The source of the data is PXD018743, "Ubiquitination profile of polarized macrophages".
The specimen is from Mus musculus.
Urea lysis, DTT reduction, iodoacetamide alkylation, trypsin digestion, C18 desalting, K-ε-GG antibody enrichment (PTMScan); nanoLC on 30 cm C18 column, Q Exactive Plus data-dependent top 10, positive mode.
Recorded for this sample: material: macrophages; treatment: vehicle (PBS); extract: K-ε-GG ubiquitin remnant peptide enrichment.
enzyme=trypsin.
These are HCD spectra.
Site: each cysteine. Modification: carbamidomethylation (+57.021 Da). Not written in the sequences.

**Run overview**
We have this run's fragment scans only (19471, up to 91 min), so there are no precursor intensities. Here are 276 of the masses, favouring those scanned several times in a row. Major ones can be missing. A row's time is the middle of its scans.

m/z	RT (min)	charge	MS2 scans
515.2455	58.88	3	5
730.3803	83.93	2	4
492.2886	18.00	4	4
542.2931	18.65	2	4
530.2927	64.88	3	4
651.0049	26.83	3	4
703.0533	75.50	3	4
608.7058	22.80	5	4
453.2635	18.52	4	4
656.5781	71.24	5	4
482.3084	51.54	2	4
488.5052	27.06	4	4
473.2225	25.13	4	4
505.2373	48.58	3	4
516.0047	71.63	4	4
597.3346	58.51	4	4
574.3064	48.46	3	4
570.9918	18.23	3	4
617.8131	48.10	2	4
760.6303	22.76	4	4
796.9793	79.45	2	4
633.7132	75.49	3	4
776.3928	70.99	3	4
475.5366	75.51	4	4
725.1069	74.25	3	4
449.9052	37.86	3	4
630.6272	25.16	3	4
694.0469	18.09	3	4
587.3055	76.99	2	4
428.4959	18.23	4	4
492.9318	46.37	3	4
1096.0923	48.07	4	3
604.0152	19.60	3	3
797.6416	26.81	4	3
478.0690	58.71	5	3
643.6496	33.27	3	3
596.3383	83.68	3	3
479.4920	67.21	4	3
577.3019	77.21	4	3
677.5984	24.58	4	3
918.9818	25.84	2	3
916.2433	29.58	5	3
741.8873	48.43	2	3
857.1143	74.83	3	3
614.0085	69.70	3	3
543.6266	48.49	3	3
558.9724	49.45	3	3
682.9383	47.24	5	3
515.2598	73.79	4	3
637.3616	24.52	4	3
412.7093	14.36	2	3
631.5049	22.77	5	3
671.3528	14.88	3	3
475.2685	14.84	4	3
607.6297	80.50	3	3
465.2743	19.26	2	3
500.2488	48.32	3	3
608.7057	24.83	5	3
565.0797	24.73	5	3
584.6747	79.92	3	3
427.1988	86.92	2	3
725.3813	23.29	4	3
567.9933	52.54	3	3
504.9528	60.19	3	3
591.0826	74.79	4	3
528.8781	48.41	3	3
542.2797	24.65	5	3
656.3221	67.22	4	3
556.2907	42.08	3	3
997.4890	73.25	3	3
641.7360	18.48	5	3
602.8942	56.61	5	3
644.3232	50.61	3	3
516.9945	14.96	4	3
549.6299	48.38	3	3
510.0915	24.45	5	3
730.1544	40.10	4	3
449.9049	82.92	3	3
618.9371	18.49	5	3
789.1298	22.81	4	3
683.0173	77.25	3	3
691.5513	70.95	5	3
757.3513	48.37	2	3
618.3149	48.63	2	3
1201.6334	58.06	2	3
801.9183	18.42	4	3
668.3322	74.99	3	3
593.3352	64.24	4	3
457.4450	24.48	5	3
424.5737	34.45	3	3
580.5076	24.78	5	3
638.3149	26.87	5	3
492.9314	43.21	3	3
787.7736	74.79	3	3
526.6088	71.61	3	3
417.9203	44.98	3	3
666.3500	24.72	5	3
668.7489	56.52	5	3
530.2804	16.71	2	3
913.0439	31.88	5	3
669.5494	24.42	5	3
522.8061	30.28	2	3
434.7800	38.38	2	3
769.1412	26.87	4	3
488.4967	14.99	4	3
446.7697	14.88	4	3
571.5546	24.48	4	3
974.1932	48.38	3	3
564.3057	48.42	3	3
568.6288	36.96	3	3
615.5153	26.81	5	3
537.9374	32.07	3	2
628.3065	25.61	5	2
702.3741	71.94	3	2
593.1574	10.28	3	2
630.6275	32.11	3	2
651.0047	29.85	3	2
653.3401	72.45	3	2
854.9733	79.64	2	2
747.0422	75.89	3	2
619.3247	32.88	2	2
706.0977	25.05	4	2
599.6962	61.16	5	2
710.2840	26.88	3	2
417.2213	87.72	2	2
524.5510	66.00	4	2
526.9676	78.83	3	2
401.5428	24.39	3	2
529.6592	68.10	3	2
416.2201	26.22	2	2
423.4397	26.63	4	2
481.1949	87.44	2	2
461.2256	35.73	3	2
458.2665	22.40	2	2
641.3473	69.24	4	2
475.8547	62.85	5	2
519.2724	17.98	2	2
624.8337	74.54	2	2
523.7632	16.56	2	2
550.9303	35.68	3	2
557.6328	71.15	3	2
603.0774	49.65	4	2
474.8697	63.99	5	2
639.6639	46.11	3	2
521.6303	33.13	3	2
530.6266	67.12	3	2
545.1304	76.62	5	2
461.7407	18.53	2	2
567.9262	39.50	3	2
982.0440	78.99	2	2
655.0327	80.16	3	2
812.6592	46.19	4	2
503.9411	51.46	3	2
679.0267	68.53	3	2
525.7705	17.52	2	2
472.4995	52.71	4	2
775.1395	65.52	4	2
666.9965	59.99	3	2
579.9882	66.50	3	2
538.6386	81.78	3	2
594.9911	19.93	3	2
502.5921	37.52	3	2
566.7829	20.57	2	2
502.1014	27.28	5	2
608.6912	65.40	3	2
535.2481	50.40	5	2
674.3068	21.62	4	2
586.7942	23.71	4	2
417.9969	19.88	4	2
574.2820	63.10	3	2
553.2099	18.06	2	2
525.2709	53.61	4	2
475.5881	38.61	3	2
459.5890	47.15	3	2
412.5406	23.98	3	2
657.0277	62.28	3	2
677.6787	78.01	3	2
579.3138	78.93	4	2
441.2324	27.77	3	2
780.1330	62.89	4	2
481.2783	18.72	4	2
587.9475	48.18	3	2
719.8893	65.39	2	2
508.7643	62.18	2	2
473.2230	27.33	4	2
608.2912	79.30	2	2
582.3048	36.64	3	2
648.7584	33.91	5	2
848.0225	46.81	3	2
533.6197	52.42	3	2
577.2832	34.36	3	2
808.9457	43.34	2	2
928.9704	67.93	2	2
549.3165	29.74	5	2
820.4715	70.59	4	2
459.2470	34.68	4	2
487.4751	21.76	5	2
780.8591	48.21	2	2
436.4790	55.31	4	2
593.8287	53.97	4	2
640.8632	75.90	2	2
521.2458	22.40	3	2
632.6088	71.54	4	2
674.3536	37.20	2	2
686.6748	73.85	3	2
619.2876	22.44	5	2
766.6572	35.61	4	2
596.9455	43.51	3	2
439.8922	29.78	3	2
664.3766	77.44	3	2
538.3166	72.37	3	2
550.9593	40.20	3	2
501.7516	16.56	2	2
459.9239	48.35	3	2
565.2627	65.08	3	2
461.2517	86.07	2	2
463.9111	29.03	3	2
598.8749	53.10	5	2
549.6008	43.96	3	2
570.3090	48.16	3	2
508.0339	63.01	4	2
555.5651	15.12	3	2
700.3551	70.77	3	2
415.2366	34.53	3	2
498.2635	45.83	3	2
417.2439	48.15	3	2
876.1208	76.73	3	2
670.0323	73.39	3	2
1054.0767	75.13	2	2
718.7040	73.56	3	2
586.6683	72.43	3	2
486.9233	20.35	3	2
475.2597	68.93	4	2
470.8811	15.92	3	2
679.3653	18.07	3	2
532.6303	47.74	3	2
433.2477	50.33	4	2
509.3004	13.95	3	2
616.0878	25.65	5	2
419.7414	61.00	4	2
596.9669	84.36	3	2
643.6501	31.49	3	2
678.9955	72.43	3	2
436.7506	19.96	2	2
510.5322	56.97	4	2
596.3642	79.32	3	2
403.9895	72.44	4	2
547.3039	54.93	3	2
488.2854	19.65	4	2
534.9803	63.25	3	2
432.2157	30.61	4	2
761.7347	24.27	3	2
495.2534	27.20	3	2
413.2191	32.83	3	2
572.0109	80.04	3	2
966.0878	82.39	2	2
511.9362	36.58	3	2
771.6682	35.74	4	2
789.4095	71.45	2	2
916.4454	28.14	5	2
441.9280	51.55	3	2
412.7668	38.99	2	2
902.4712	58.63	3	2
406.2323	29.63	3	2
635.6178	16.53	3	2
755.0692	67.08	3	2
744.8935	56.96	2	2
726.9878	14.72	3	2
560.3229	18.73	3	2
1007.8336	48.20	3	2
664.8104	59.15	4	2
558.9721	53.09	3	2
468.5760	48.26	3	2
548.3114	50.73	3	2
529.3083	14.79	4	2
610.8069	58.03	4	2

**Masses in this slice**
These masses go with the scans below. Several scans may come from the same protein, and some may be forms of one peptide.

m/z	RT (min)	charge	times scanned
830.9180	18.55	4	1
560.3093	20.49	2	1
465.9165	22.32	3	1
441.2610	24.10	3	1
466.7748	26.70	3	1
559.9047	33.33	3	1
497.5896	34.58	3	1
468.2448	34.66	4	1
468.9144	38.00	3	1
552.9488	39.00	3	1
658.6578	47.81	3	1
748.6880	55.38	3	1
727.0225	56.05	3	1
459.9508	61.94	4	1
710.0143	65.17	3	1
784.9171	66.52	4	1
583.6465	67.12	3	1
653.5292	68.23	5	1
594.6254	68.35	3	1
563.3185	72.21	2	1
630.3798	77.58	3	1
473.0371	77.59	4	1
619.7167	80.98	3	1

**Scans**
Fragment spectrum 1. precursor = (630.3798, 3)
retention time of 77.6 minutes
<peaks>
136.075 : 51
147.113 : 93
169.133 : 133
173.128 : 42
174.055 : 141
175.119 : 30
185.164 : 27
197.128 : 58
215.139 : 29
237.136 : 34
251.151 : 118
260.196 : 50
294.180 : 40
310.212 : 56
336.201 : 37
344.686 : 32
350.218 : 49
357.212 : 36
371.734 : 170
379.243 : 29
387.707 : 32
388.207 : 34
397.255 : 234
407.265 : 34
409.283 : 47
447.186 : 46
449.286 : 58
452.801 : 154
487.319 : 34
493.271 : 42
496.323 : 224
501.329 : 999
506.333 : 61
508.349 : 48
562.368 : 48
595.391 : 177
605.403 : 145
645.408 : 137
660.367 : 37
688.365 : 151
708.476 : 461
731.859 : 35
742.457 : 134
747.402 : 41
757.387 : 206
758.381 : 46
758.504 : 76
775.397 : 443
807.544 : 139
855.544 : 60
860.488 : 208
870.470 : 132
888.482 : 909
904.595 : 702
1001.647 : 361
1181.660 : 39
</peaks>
Candidate sequences:
1. KLDLW[Dioxidation]SLPPVLVVHLK	85%
Protein: Ubiquitin carboxyl-terminal hydrolase 15 (Usp15, Q8R5H1)
Ion assignments: y9²⁺ 501.329, b7 888.482, y8 904.595, y6 708.476, b6 775.397, y9 1001.647, y3 397.255, y4 496.323, a7 860.488, b6-H2O 757.387, y5 595.391, y8²⁺ 452.801, b5 688.365, int PPVLVV 605.403, y7 807.544, int PVLVVH 645.408, int PV-CO 169.133, b7-H2O 870.470, int HL 251.151, y1 147.113, int PPVLV 506.333, int PV 197.128, int LVVH 449.286, int PVL 310.212, y2 260.196, int VHL 350.218, int PVLVV 508.349, int PVLV 409.283, int DLW[Dioxidation] 447.186, b8²⁺ 493.271, a6 747.402, int PPV 294.180, b10 1181.660, a5 660.367, int VVH 336.201, b3 357.212, b6²⁺ 388.207, int VH 237.136, int LPPV 407.265, b5²⁺ 344.686, y3-H2O 379.243

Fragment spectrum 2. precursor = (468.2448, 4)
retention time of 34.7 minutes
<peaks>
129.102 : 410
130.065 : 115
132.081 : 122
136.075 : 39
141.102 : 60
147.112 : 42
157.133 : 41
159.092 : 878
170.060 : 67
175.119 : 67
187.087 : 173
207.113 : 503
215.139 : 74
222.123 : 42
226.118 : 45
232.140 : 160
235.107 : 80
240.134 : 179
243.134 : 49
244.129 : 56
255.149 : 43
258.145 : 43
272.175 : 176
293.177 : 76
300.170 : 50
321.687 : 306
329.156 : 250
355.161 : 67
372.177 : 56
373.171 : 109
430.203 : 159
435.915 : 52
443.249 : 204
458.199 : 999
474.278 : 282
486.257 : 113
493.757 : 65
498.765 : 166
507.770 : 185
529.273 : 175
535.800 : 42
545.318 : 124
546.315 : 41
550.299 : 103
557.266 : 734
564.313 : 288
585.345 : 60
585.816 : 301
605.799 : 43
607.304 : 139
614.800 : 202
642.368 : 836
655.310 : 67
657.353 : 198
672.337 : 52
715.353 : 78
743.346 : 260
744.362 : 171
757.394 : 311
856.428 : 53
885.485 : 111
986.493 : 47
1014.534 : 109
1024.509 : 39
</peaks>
Candidate sequences:
1. RGDEVWIEKDPAK[GG]GR	99%
Protein: Complement C1q subcomponent subunit A (C1qa, P98086)
Ion assignments: b4 458.199, Imm-W 159.092, y5 642.368, b5 557.266, y6 757.394, y5²⁺ 321.687, y9²⁺ 564.313, y3 474.278, b6 743.346, b3 329.156, y7²⁺ 443.249, b10²⁺ 614.800, y10²⁺ 657.353, y8²⁺ 507.770, int EK-H2O 240.134, int WI-CO 272.175, a5 529.273, y8-H2O²⁺ 498.765, y2 232.140, a4 430.203, y4 545.318, int IEKD 486.257, y7 885.485, y8 1014.534, int EKD 373.171, a6 715.353, int IE-CO 215.139, int EKD-H2O 355.161, y1 175.119, b6²⁺ 372.177, int KD 244.129, b7 856.428, int WI 300.170, int IE 243.134, int EK 258.145, b10-H2O²⁺ 605.799

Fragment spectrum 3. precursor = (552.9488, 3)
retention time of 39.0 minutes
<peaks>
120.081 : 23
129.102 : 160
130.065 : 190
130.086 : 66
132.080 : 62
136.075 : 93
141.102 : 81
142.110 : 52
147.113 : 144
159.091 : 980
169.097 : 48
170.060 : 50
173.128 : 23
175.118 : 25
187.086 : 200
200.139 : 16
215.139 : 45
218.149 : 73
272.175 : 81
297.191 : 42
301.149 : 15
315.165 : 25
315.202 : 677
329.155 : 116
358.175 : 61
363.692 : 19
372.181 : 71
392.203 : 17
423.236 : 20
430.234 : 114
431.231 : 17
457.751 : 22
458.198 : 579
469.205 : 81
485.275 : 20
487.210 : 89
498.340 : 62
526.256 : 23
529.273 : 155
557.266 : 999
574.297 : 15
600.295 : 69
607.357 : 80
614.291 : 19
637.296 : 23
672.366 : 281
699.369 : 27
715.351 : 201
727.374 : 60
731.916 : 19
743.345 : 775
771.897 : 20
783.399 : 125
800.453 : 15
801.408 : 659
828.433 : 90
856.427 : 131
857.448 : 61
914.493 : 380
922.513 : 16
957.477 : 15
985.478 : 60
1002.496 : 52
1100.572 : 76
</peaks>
Against scan 2, this peptide measures about 213.13 Da lighter. Shared peaks include that scan's b3, b4, b5, b6 and b7. Shifted by that mass, divided by the ion's charge: that scan's y7 to 672.366 (y5 here), y8 to 801.408 (y6 here), y9²⁺ to 457.751 (y7²⁺ here).
Candidate sequences:
1. RGDEVWIEK[GG]DPAK	99%
Protein: Complement C1q subcomponent subunit A (C1qa, P98086)
Ion assignments: b5 557.266, Imm-W 159.091, b6 743.345, y3 315.202, y6 801.408, b4 458.198, y7 914.493, y5 672.366, a6 715.351, y1-H2O 129.102, a5 529.273, y1 147.113, b7 856.427, y6-H2O 783.399, b3 329.155, a7 828.433, int EK[GG]D 487.210, int PA-CO 141.102, int EK[GG]D-H2O 469.205, y8 1100.572, y2 218.149, int IEK[GG]D 600.295, y1-NH3 130.086, b8 985.478, int PA 169.097, y3-H2O 297.191, y7²⁺ 457.751, y6-H2O²⁺ 392.203, y2-H2O 200.139, a8 957.477

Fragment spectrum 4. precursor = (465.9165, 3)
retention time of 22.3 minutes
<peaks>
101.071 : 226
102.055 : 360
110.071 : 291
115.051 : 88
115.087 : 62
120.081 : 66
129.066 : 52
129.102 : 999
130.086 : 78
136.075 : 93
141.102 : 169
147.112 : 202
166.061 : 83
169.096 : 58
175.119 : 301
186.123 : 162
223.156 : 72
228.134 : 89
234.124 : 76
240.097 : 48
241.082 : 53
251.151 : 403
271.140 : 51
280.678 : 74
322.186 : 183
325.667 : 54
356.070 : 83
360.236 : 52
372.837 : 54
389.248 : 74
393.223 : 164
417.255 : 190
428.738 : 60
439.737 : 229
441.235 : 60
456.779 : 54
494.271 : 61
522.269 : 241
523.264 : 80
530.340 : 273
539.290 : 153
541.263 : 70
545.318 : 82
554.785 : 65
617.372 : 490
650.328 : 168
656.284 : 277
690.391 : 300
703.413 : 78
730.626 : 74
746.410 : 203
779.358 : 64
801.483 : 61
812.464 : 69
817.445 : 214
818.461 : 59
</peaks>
Candidate sequences:
1. LHAAEQESLK[GG]R	99%
Protein: Alpha-1,3-mannosyl-glycoprotein 4-beta-N-acetylglucosaminyltransferase B (Mgat4b, Q812F8)
Ion assignments: y4 617.372, b2 251.151, Imm-E 102.055, y1 175.119, Imm-H 110.071, y3 530.340, b5 522.269, Imm-Q 101.071, y5 746.410, y2 417.255, b3 322.186, b6 650.328, b4 393.223, a2 223.156, b7 779.358, a5 494.271, y6-H2O²⁺ 428.738, b6²⁺ 325.667

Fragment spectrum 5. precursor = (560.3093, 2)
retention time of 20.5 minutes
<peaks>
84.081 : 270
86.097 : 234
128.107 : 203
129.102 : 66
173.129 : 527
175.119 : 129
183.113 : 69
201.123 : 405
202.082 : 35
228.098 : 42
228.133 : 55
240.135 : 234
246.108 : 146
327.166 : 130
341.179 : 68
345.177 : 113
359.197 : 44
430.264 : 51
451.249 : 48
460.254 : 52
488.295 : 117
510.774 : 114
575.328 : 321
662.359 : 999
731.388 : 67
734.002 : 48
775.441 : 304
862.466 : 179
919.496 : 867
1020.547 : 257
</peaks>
Candidate sequences:
1. VTGSLSSAK[GG]R	99%
Protein: Flap endonuclease 1 (Fen1, P39749)
Ion assignments: y5 662.359, y8 919.496, a2 173.129, b2 201.123, y4 575.328, y6 775.441, y9 1020.547, Imm-L/I 86.097, b3-H2O 240.135, y7 862.466, int TGS 246.108, b4-H2O 327.166, y1 175.119, y3 488.295, y9²⁺ 510.774, b4 345.177, b2-H2O 183.113, y8²⁺ 460.254, y8-H2O²⁺ 451.249, int TGS-H2O 228.098

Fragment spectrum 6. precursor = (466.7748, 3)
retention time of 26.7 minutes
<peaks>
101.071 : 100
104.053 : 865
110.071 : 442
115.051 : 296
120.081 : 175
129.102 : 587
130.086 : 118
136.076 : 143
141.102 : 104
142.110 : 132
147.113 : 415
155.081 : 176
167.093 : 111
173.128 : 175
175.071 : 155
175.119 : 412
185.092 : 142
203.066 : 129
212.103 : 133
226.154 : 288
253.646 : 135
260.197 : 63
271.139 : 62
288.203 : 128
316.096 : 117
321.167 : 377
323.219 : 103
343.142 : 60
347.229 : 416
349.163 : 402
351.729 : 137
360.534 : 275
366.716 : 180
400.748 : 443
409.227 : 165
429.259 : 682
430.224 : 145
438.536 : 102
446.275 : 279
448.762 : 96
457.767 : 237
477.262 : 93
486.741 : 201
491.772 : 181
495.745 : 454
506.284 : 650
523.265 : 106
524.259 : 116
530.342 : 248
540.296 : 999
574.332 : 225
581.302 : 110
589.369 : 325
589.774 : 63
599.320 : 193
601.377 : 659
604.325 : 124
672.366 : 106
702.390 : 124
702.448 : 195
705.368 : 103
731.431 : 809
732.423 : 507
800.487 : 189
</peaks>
Candidate sequences: no reliable match

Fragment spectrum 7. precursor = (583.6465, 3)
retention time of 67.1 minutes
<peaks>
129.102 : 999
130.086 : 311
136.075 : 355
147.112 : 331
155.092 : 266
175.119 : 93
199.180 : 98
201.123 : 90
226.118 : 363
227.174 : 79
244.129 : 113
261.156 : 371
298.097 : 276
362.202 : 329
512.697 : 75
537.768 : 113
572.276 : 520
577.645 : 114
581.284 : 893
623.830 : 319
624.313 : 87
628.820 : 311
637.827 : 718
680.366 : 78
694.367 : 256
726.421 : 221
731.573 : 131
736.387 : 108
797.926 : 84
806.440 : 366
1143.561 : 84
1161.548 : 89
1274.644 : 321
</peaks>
Candidate sequences:
1. HCGLRVFGFSLITNK	99%
Protein: Purine nucleoside phosphorylase (Pnp, P23492)
Ion assignments: y1-H2O 129.102, b10²⁺ 581.284, b11²⁺ 637.827, b10-H2O²⁺ 572.276, y2 261.156, y14²⁺ 806.440, y1 147.112, y3 362.202, b11 1274.644, y1-NH3 130.086, b11-H2O²⁺ 628.820, b2 298.097, b12²⁺ 694.367, y13²⁺ 726.421, p-H2O³⁺ 577.645, y2-NH3 244.129, b9²⁺ 537.768, int LI-CO 199.180, int SL 201.123, y14-NH3²⁺ 797.926, int LI 227.174

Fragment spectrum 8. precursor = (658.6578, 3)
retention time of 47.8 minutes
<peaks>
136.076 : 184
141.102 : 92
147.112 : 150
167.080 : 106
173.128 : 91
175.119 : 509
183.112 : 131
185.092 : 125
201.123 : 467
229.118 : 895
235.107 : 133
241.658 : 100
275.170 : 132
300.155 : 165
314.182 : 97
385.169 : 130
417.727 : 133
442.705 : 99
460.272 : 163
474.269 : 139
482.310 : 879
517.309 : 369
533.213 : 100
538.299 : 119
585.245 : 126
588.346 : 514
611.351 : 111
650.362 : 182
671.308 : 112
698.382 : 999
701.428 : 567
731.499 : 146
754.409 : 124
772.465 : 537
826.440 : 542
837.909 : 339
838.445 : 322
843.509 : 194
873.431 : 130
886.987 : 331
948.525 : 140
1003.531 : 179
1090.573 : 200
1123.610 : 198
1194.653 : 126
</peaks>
Candidate sequences:
1. LDAPSEAEASCAALAK[GG]AGK	99%
Protein: Flap endonuclease 1 (Fen1, P39749)
Ion assignments: b2 229.118, y6 701.428, y7 772.465, y5 588.346, a2 201.123, y4 517.309, y16²⁺ 837.909, y10 1090.573, y8 843.509, y9 1003.531, b3 300.155, y1 147.112, y3 275.170, y17²⁺ 873.431, int APSE 385.169, int PS 185.092, int PS-H2O 167.080, int AK[GG] 314.182

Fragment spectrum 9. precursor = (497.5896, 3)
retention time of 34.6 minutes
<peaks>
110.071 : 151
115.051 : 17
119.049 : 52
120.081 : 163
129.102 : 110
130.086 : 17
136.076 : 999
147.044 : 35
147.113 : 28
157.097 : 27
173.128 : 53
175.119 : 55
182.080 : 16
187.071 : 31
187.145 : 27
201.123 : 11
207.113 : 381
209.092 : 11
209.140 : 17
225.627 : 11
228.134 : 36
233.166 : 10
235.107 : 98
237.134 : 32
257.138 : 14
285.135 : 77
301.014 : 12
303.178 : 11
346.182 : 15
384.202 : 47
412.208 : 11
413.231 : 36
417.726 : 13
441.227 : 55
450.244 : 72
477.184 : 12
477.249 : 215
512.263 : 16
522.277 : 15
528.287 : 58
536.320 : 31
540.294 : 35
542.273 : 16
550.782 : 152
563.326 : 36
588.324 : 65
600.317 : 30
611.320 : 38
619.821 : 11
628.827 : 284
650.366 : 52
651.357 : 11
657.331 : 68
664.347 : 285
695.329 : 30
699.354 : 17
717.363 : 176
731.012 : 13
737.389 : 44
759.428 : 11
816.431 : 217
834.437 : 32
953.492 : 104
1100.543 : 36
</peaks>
Candidate sequences:
1. YAGVFHVEK[GG]NGR	99%
Protein: CD44 antigen (Cd44, P15379)
Ion assignments: Imm-Y 136.076, a2 207.113, y11²⁺ 664.347, y10²⁺ 628.827, y6 816.431, y7²⁺ 477.249, y5 717.363, Imm-F 120.081, y8²⁺ 550.782, Imm-H 110.071, int GV-CO 129.102, y7 953.492, b2 235.107, int FH 285.135, y4 588.324, int GVFH 441.227, y1 175.119, int VFH 384.202, int AGV 228.134, int HV 237.134, y9²⁺ 600.317, int GV 157.097, y5-H2O 699.354, int HV-CO 209.140, y8-NH3²⁺ 542.273, y3 346.182, int FH-CO 257.138, y10-H2O²⁺ 619.821

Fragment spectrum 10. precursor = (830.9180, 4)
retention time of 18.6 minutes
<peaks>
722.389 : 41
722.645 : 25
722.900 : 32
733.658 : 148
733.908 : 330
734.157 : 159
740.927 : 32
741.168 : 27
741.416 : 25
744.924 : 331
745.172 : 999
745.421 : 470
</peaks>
Candidate sequences: none found

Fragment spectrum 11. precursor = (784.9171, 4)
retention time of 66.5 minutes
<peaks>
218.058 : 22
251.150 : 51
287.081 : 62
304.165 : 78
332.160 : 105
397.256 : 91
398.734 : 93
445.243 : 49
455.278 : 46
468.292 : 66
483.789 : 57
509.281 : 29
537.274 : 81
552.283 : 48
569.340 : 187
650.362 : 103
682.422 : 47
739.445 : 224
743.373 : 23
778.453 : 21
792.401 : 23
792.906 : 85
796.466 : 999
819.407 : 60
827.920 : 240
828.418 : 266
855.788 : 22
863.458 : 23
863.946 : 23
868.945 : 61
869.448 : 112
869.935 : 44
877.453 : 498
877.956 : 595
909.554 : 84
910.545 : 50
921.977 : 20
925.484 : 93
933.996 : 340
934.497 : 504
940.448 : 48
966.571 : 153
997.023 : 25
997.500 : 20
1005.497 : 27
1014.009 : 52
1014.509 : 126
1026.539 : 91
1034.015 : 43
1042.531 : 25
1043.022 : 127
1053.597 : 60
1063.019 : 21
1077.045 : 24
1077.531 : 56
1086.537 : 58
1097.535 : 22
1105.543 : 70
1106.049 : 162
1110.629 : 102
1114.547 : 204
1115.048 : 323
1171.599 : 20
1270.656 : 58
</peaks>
Candidate sequences:
1. W[Dioxidation]LLQHTEYRPQVAVICGSGLGGLTAHLK	85%
Protein: Purine nucleoside phosphorylase (Pnp, P23492)
Ion assignments: y8 796.466, b14²⁺ isotope 877.956, b15²⁺ isotope 934.497, b14²⁺ 877.453, b15²⁺ 933.996, b19²⁺ isotope 1115.048, b13²⁺ isotope 828.418, b13²⁺ 827.920, y7 739.445, b19²⁺ 1114.547, y5 569.340, b19-H2O²⁺ isotope 1106.049, y10 966.571, b14-NH3²⁺ isotope 869.448, b2 332.160, y12 1110.629, y8²⁺ 398.734, b15-NH3²⁺ 925.484, y3 397.256, y9 909.554, a2 304.165, b19-H2O²⁺ 1105.543, y4 468.292, b14-NH3²⁺ 868.945, y11 1053.597, b13-NH3²⁺ 819.407, y13 1270.656, y10²⁺ 483.789, b18-NH3²⁺ 1077.531, b16²⁺ 1014.009, int HL 251.150, b3 445.243, b7 940.448, b13³⁺ 552.283, y6 682.422, y9²⁺ 455.278, b17-NH3²⁺ 1034.015, b16-NH3²⁺ 1005.497, b12²⁺ 792.401, b19³⁺ 743.373, int CG 218.058, y8-H2O 778.453

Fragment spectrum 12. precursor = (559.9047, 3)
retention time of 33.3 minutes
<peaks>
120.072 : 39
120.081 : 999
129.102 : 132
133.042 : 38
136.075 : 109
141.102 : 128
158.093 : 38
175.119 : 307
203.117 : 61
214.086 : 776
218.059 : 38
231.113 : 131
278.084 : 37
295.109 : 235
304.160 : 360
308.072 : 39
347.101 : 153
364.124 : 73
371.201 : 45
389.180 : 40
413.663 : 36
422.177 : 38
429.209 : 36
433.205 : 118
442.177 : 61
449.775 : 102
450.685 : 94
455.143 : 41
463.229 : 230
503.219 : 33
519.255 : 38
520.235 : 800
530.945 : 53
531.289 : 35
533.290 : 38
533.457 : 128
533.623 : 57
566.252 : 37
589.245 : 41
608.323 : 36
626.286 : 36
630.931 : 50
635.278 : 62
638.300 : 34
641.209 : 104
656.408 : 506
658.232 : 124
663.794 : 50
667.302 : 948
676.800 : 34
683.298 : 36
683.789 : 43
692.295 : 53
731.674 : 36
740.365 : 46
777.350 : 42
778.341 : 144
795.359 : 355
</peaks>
Candidate sequences:
1. FM[Oxidation]CGEK[GG]QFSEER	99%
Protein: Flap endonuclease 1 (Fen1, P39749)
Ion assignments: Imm-F 120.081, y5 667.302, y4 520.235, y2 304.160, y6 795.359, y1 175.119, b2 295.109, int CGE 347.101, y6-NH3 778.341, b2-CH4SO 231.113, y3 433.205, b5 641.209, b6²⁺ 442.177, y10²⁺ 692.295, int K[GG]Q 371.201, y10-NH3²⁺ 683.789, y6-H2O 777.350, b3 455.143, y6-H2O²⁺ 389.180, int M[Oxidation]C 308.072, int CG 218.059, Imm-C(cam) 133.042, y7²⁺ 519.255, y1-NH3 158.093, int GEK[GG] 429.209, y10-H2O²⁺ 683.298, y4-NH3 503.219

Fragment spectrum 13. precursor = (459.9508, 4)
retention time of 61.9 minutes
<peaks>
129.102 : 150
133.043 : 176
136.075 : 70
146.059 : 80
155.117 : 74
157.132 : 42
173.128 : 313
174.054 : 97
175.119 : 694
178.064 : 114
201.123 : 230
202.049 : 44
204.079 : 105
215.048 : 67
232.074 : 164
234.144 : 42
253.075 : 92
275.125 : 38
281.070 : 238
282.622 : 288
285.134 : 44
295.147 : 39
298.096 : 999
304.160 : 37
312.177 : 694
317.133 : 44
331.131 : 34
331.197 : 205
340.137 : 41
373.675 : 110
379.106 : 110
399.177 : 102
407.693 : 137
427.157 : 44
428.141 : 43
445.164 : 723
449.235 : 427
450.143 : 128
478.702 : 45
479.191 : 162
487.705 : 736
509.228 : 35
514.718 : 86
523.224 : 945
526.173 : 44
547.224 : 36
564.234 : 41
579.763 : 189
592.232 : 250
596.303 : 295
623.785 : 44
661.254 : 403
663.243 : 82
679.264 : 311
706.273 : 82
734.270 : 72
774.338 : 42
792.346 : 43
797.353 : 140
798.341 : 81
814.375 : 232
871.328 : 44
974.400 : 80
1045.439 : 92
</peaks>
Candidate sequences:
1. CHFFSLACW[Dioxidation]FHHR	90%
Protein: Napsin-A (Napsa, O09043)
Ion assignments: b2 298.096, y7²⁺ 523.224, y6²⁺ 487.705, b3 445.164, y2 312.177, y1 175.119, y3 449.235, b5-H2O 661.254, int SL-CO 173.128, b5 679.264, y4 596.303, b4 592.232, y5 814.375, int SL 201.123, y8²⁺ 579.763, a1 133.043, int AC 232.074, y6-NH3²⁺ 479.191, y5-NH3 797.353, y5²⁺ 407.693, int ACW[Dioxidation] 450.143, int CW[Dioxidation] 379.106, int AC-CO 204.079, y5-NH3²⁺ 399.177, y7 1045.439, y6 974.400, int CW[Dioxidation]F 526.173, int HF 285.134, b3-H2O 427.157, b6 792.346, b6-H2O 774.338, a4 564.234, b5²⁺ 340.137, y2-NH3 295.147, int HH 275.125, b5-H2O²⁺ 331.131

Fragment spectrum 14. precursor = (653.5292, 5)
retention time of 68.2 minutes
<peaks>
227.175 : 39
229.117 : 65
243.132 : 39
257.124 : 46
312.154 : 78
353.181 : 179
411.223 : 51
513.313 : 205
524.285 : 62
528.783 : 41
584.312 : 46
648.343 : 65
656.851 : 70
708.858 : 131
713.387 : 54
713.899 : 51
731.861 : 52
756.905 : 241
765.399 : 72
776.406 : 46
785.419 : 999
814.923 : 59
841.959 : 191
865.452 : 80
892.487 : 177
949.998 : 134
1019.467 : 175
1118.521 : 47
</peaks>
Candidate sequences: no peptide assigned

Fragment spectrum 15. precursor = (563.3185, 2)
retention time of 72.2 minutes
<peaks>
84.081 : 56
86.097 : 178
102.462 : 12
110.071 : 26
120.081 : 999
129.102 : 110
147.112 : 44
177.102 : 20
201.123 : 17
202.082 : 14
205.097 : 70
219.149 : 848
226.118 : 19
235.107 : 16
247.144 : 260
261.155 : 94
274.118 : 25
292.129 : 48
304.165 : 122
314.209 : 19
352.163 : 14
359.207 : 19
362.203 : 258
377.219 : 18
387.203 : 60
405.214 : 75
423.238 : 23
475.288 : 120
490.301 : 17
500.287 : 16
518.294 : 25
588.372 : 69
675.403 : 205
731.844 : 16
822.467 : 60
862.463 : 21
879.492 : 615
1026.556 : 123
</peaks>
Relative to scan 7, the neutral mass is about 623.30 Da lighter. Recurring here: scan 7's y1, y2 and y3.
Candidate sequences:
1. VFGFSLITNK	99%
Protein: Purine nucleoside phosphorylase (Pnp, P23492)
Ion assignments: Imm-F 120.081, a2 219.149, y8 879.492, b2 247.144, y3 362.203, y6 675.403, Imm-L/I 86.097, y9 1026.556, b3 304.165, y4 475.288, y1-H2O 129.102, y2 261.155, int GFSL 405.214, int FG 205.097, y5 588.372, y7 822.467, Imm-K-NH3 84.081, int GFS 292.129, y1 147.112, int GFS-H2O 274.118, y8-NH3 862.463, int FG-CO 177.102, int SLI 314.209, int SL 201.123, int FS 235.107, int FGF 352.163

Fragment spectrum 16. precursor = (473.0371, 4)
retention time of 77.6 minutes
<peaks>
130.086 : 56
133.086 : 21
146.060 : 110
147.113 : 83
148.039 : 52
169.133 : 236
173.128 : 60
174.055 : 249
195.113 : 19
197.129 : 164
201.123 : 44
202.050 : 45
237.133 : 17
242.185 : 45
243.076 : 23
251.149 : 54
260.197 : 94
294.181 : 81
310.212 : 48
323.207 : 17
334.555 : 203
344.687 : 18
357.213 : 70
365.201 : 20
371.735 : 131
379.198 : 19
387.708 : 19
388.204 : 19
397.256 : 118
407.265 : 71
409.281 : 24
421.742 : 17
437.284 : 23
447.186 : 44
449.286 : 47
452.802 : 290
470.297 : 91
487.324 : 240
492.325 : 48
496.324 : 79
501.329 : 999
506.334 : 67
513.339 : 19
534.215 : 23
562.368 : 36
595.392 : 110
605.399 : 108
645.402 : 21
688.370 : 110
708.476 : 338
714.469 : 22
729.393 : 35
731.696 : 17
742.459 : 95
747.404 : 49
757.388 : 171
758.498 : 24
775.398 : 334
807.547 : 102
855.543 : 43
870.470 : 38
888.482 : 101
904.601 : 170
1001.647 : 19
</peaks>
Same neutral mass as scan 1, in a different charge state and at about the same time. Shared peaks include scan 1's y4, y5, y6, y7, y8, y8²⁺, y9 and y9²⁺.
Candidate sequences:
1. KLDLW[Dioxidation]SLPPVLVVHLK	90%
Protein: Ubiquitin carboxyl-terminal hydrolase 15 (Usp15, Q8R5H1)
Ion assignments: y9²⁺ 501.329, y6 708.476, b6 775.398, y8²⁺ 452.802, int PV-CO 169.133, y9³⁺ 334.555, b6-H2O 757.388, y8 904.601, int PV 197.129, y3 397.256, y5 595.392, b5 688.370, int PPVLVV 605.399, y7 807.547, b7 888.482, y2 260.197, b4 470.297, y1 147.113, int PPV 294.181, y4 496.324, int LPPV 407.265, b3 357.213, int PPVLV 506.334, int SL-CO 173.128, y1-NH3 130.086, int HL 251.149, a6 747.404, int PVL 310.212, int LVVH 449.286, b2 242.185, int DLW[Dioxidation] 447.186, int SL 201.123, b7-H2O 870.470, int PVLV 409.281, b6-H2O²⁺ 379.198, y9 1001.647, b6²⁺ 388.204, int PP 195.113, b5²⁺ 344.687, int VH 237.133

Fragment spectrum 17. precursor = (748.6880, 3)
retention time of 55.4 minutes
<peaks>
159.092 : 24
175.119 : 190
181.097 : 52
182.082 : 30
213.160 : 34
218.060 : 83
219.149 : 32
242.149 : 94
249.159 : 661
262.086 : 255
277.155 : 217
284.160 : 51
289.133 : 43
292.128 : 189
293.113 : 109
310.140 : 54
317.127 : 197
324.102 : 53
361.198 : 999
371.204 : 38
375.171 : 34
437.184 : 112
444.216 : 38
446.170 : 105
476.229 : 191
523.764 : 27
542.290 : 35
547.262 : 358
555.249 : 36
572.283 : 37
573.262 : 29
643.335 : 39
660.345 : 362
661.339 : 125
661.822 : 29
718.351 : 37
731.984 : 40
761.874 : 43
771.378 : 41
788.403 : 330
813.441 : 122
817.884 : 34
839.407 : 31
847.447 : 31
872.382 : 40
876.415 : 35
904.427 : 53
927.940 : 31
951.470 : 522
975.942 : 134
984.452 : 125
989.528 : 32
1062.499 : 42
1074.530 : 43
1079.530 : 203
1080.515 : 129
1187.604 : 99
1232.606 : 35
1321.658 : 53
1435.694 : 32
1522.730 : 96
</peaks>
Candidate sequences:
1. LYCGVESNK[GG]QYQLADWR	99%
Protein: Exosome complex component 10 (Exosc10, P56960)
Ion assignments: y2 361.198, a2 249.159, y7 951.470, y5 660.345, y4 547.262, y6 788.403, b2 277.155, y8 1079.530, int CGV 317.127, y3 476.229, y1 175.119, int QY 292.128, y15-NH3²⁺ 975.942, y15²⁺ 984.452, y9²⁺ 661.339, b3 437.184, int CGVE 446.170, y11 1522.730, int QL 242.149, int CG 218.060, y9 1321.658, int YC 324.102, y14²⁺ 904.427, y11²⁺ 761.874, y8-NH3 1062.499, y6-NH3 771.378, int K[GG]Q 371.204, int SNK[GG] 444.216, y10²⁺ 718.351, b14-NH3²⁺ 876.415, y12-NH3²⁺ 817.884, y10 1435.694, int ESNK[GG] 573.262, Imm-W 159.092

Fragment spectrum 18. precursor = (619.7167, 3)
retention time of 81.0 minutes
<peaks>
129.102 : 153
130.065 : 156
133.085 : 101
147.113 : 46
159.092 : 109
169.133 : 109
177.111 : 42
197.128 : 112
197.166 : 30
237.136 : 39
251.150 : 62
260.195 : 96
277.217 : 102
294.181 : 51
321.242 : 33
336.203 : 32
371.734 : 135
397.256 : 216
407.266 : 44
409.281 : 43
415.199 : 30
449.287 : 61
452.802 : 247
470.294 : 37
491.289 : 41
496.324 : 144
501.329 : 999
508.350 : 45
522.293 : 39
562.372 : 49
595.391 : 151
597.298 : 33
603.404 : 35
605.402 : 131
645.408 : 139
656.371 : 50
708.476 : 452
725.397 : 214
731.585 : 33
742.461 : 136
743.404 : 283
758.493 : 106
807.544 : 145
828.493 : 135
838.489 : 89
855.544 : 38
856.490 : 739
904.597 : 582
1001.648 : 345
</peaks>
Against scan 1, this peptide measures about 31.99 Da lighter. Shared peaks include scan 1's y4, y5, y6, y7, y8, y8²⁺, y9 and y9²⁺. Shifted by that mass: that scan's b5 to 656.371, b6 to 743.404, b7 to 856.490.
Candidate sequences:
1. KLDLWSLPPVLVVHLK	99%
Protein: Ubiquitin carboxyl-terminal hydrolase 15 (Usp15, Q8R5H1)
Ion assignments: y9²⁺ 501.329, b7 856.490, y8 904.597, y6 708.476, y9 1001.648, b6 743.404, y8²⁺ 452.802, y3 397.256, b6-H2O 725.397, y1-H2O 129.102, y5 595.391, y7 807.544, y4 496.324, int PVLVVH 645.408, y13-NH3²⁺ 742.461, a7 828.493, int PPVLVV 605.402, int PV 197.128, Imm-W 159.092, int PV-CO 169.133, y2 260.195, int HL 251.150, int LVVH 449.287, int PPV 294.181, b5 656.371, y1 147.113, int PVLVV 508.350, int LPPV 407.266, int PVLV 409.281, int VH 237.136, b4 470.294, int VVH 336.203, int DLW 415.199

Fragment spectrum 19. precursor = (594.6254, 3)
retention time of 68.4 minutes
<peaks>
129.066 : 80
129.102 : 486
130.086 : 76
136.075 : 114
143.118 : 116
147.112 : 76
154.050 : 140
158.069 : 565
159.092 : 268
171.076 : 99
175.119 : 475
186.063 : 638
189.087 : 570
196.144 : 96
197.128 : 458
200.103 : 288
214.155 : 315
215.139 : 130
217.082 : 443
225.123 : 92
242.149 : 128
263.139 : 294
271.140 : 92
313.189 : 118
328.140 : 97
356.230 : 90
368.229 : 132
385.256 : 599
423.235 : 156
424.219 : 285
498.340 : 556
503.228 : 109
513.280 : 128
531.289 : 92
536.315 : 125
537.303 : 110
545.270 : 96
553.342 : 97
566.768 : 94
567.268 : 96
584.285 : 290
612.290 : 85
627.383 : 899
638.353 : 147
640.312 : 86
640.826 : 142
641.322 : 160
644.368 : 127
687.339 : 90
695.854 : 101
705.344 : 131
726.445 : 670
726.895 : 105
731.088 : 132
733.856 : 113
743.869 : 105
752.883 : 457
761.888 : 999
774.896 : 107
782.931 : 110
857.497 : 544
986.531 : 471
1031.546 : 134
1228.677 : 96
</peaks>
Candidate sequences: not identified

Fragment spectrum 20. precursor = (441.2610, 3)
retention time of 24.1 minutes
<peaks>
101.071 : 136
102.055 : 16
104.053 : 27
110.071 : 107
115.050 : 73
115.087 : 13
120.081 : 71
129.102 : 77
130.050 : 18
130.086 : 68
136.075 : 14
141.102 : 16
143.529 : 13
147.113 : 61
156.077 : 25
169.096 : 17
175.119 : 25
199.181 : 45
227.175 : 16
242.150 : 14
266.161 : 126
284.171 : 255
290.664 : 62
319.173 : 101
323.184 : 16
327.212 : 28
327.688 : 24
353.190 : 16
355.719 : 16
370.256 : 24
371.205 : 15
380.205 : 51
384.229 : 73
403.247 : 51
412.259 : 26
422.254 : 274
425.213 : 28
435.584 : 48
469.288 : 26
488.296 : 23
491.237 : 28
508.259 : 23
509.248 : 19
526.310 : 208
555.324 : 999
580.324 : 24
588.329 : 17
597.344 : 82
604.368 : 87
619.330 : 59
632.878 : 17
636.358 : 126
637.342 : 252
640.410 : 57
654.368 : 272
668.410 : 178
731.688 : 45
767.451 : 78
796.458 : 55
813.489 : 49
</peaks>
Candidate sequences:
1. RAVDLIQK[GG]HK	99%
Protein: Flap endonuclease 1 (Fen1, P39749)
Ion assignments: b5 555.324, y4 654.368, y2 284.171, y4-NH3 637.342, y3 526.310, b6 668.410, Imm-Q 101.071, y4-H2O 636.358, y2-H2O 266.161, Imm-H 110.071, y4-NH3²⁺ 319.173, y5 767.451, y1-H2O 129.102, y5²⁺ 384.229, y1-NH3 130.086, y1 147.113, a6 640.410, b7 796.458, int K[GG]H 380.205, p-NH3³⁺ 435.584, int LI-CO 199.181, b4-NH3 425.213, b3 327.212, y4²⁺ 327.688, int QK[GG]H 508.259, b9²⁺ 588.329, int LI 227.175, int QK[GG] 371.205, int IQ 242.150

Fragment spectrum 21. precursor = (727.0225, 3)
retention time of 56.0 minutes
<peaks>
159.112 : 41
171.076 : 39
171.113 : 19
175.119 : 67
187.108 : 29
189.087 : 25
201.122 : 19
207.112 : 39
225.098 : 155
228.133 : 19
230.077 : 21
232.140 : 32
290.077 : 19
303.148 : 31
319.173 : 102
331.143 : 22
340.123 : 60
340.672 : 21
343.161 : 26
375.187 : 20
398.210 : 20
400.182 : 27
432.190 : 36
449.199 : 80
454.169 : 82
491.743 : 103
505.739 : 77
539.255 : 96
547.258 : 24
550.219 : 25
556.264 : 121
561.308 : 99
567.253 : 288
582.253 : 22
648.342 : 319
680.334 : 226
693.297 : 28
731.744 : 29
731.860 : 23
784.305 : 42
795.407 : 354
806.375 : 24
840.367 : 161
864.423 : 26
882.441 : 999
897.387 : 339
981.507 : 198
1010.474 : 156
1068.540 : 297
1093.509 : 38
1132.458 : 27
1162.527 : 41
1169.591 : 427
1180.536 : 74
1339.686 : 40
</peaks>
Candidate sequences: unassigned

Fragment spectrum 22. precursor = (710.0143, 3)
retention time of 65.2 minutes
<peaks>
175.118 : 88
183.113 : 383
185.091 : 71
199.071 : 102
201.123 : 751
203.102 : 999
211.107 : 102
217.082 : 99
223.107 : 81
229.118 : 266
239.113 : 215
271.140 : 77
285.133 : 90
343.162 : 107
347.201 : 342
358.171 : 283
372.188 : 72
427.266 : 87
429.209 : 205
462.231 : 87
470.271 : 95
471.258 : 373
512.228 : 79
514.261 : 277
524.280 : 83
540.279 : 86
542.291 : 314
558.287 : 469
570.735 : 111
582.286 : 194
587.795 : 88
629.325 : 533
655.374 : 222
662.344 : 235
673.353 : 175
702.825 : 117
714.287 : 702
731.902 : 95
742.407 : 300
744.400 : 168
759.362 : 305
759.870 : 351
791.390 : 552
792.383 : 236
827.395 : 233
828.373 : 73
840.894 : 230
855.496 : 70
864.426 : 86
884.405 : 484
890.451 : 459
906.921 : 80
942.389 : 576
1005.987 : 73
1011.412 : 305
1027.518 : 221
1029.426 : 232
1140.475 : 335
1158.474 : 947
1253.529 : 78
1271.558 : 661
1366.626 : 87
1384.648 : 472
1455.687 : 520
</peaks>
Candidate sequences:
1. HTLCSDLDSELLAK[GG]DISP	99%
Protein: CMRF35-like molecule 7 (Cd300lb, Q3U497)
Ion assignments: y2 203.102, b10 1158.474, int IS 201.123, b6 714.287, b11 1271.558, b8 942.389, b13 1455.687, b12 1384.648, int K[GG]DIS 558.287, int IS-H2O 183.113, int K[GG]DI 471.258, b10-H2O 1140.475, int LAK[GG]D 542.291, b9-H2O 1011.412, int K[GG]D 358.171, int DL 229.118, b9 1029.426, b14-NH3²⁺ 840.894, b2 239.113, int AK[GG]D 429.209, y5 673.353, y6 744.400, b10-H2O²⁺ 570.735, int SE-H2O 199.071, int SE 217.082, b12-H2O 1366.626, int LAK[GG] 427.266, b15²⁺ 906.921, b4 512.228, b11-H2O 1253.529, y2-H2O 185.091

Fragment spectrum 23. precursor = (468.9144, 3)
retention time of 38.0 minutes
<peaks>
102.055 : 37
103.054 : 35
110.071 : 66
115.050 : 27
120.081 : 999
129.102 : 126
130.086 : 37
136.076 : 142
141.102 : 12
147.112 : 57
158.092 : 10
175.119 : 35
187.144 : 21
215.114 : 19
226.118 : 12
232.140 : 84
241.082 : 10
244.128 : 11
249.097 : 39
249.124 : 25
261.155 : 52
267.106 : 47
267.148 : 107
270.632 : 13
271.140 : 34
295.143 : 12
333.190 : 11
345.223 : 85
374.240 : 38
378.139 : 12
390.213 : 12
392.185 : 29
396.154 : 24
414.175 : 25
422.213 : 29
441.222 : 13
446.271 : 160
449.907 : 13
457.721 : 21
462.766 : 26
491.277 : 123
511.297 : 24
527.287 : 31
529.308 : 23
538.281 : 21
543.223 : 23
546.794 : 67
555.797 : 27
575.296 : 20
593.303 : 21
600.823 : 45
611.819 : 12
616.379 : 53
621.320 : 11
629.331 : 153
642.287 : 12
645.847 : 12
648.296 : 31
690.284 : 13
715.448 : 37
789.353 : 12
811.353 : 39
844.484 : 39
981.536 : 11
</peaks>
Candidate sequences:
1. FFEHEVK[GG]LNK	99%
Protein: V-type proton ATPase subunit d 1 (Atp6v0d1, P51863)
Ion assignments: Imm-F 120.081, y9²⁺ 629.331, y1-H2O 129.102, y7²⁺ 491.277, a2 267.148, y8-H2O²⁺ 546.794, Imm-H 110.071, y1 147.112, y4 616.379, y2 261.155, int EH 267.106, int EH-H2O 249.097, y6 844.484, y3 374.240, y5 715.448, Imm-E 102.055, y1-NH3 130.086, y8²⁺ 555.797, int FEH 414.175, int FEHE 543.223, b5 690.284, b2 295.143, b6 789.353, y2-NH3 244.128, y7 981.536

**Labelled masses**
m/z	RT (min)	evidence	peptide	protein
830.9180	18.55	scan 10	no label	-
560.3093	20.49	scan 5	VTGSLSSAK[GG]R	Fen1
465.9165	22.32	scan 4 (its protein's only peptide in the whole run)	LHAAEQESLK[GG]R	Mgat4b (rests on one peptide)
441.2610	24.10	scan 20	RAVDLIQK[GG]HK	Fen1
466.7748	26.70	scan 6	no label	-
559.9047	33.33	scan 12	FM[Oxidation]CGEK[GG]QFSEER	Fen1
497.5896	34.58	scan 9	YAGVFHVEK[GG]NGR	Cd44
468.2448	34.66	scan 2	RGDEVWIEKDPAK[GG]GR	C1qa
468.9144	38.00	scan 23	FFEHEVK[GG]LNK	Atp6v0d1
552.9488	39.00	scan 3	RGDEVWIEK[GG]DPAK	C1qa
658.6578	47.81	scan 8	LDAPSEAEASCAALAK[GG]AGK	Fen1
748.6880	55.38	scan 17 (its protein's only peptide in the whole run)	LYCGVESNK[GG]QYQLADWR	Exosc10 (rests on one peptide)
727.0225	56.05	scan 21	no label	-
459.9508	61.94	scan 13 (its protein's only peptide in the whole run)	CHFFSLACW[Dioxidation]FHHR	Napsa (rests on one peptide)
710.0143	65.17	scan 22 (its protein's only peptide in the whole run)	HTLCSDLDSELLAK[GG]DISP	Cd300lb (rests on one peptide)
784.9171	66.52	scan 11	W[Dioxidation]LLQHTEYRPQVAVICGSGLGGLTAHLK	Pnp
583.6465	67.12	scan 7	HCGLRVFGFSLITNK	Pnp
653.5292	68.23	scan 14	no label	-
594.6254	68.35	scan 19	no label	-
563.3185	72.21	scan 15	VFGFSLITNK	Pnp
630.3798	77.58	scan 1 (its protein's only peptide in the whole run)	KLDLW[Dioxidation]SLPPVLVVHLK	Usp15 (rests on one peptide)
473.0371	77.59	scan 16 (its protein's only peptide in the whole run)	KLDLW[Dioxidation]SLPPVLVVHLK	Usp15 (rests on one peptide)
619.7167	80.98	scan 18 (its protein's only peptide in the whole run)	KLDLWSLPPVLVVHLK	Usp15 (rests on one peptide)

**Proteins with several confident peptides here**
- Scans 2 and 3: 2 peptides of Complement C1q subcomponent subunit A (C1qa, P98086). These scans cover residues 211-225 of its 245 residues.
- Scans 5, 8, 12 and 20: 4 peptides of Flap endonuclease 1 (Fen1, P39749). These scans cover residues 151-169, 243-252, 307-318 and 344-353 of its 378 residues.
- Scans 7, 11 and 15: 3 peptides of Purine nucleoside phosphorylase (Pnp, P23492). These scans cover residues 16-43 and 230-244 of its 289 residues.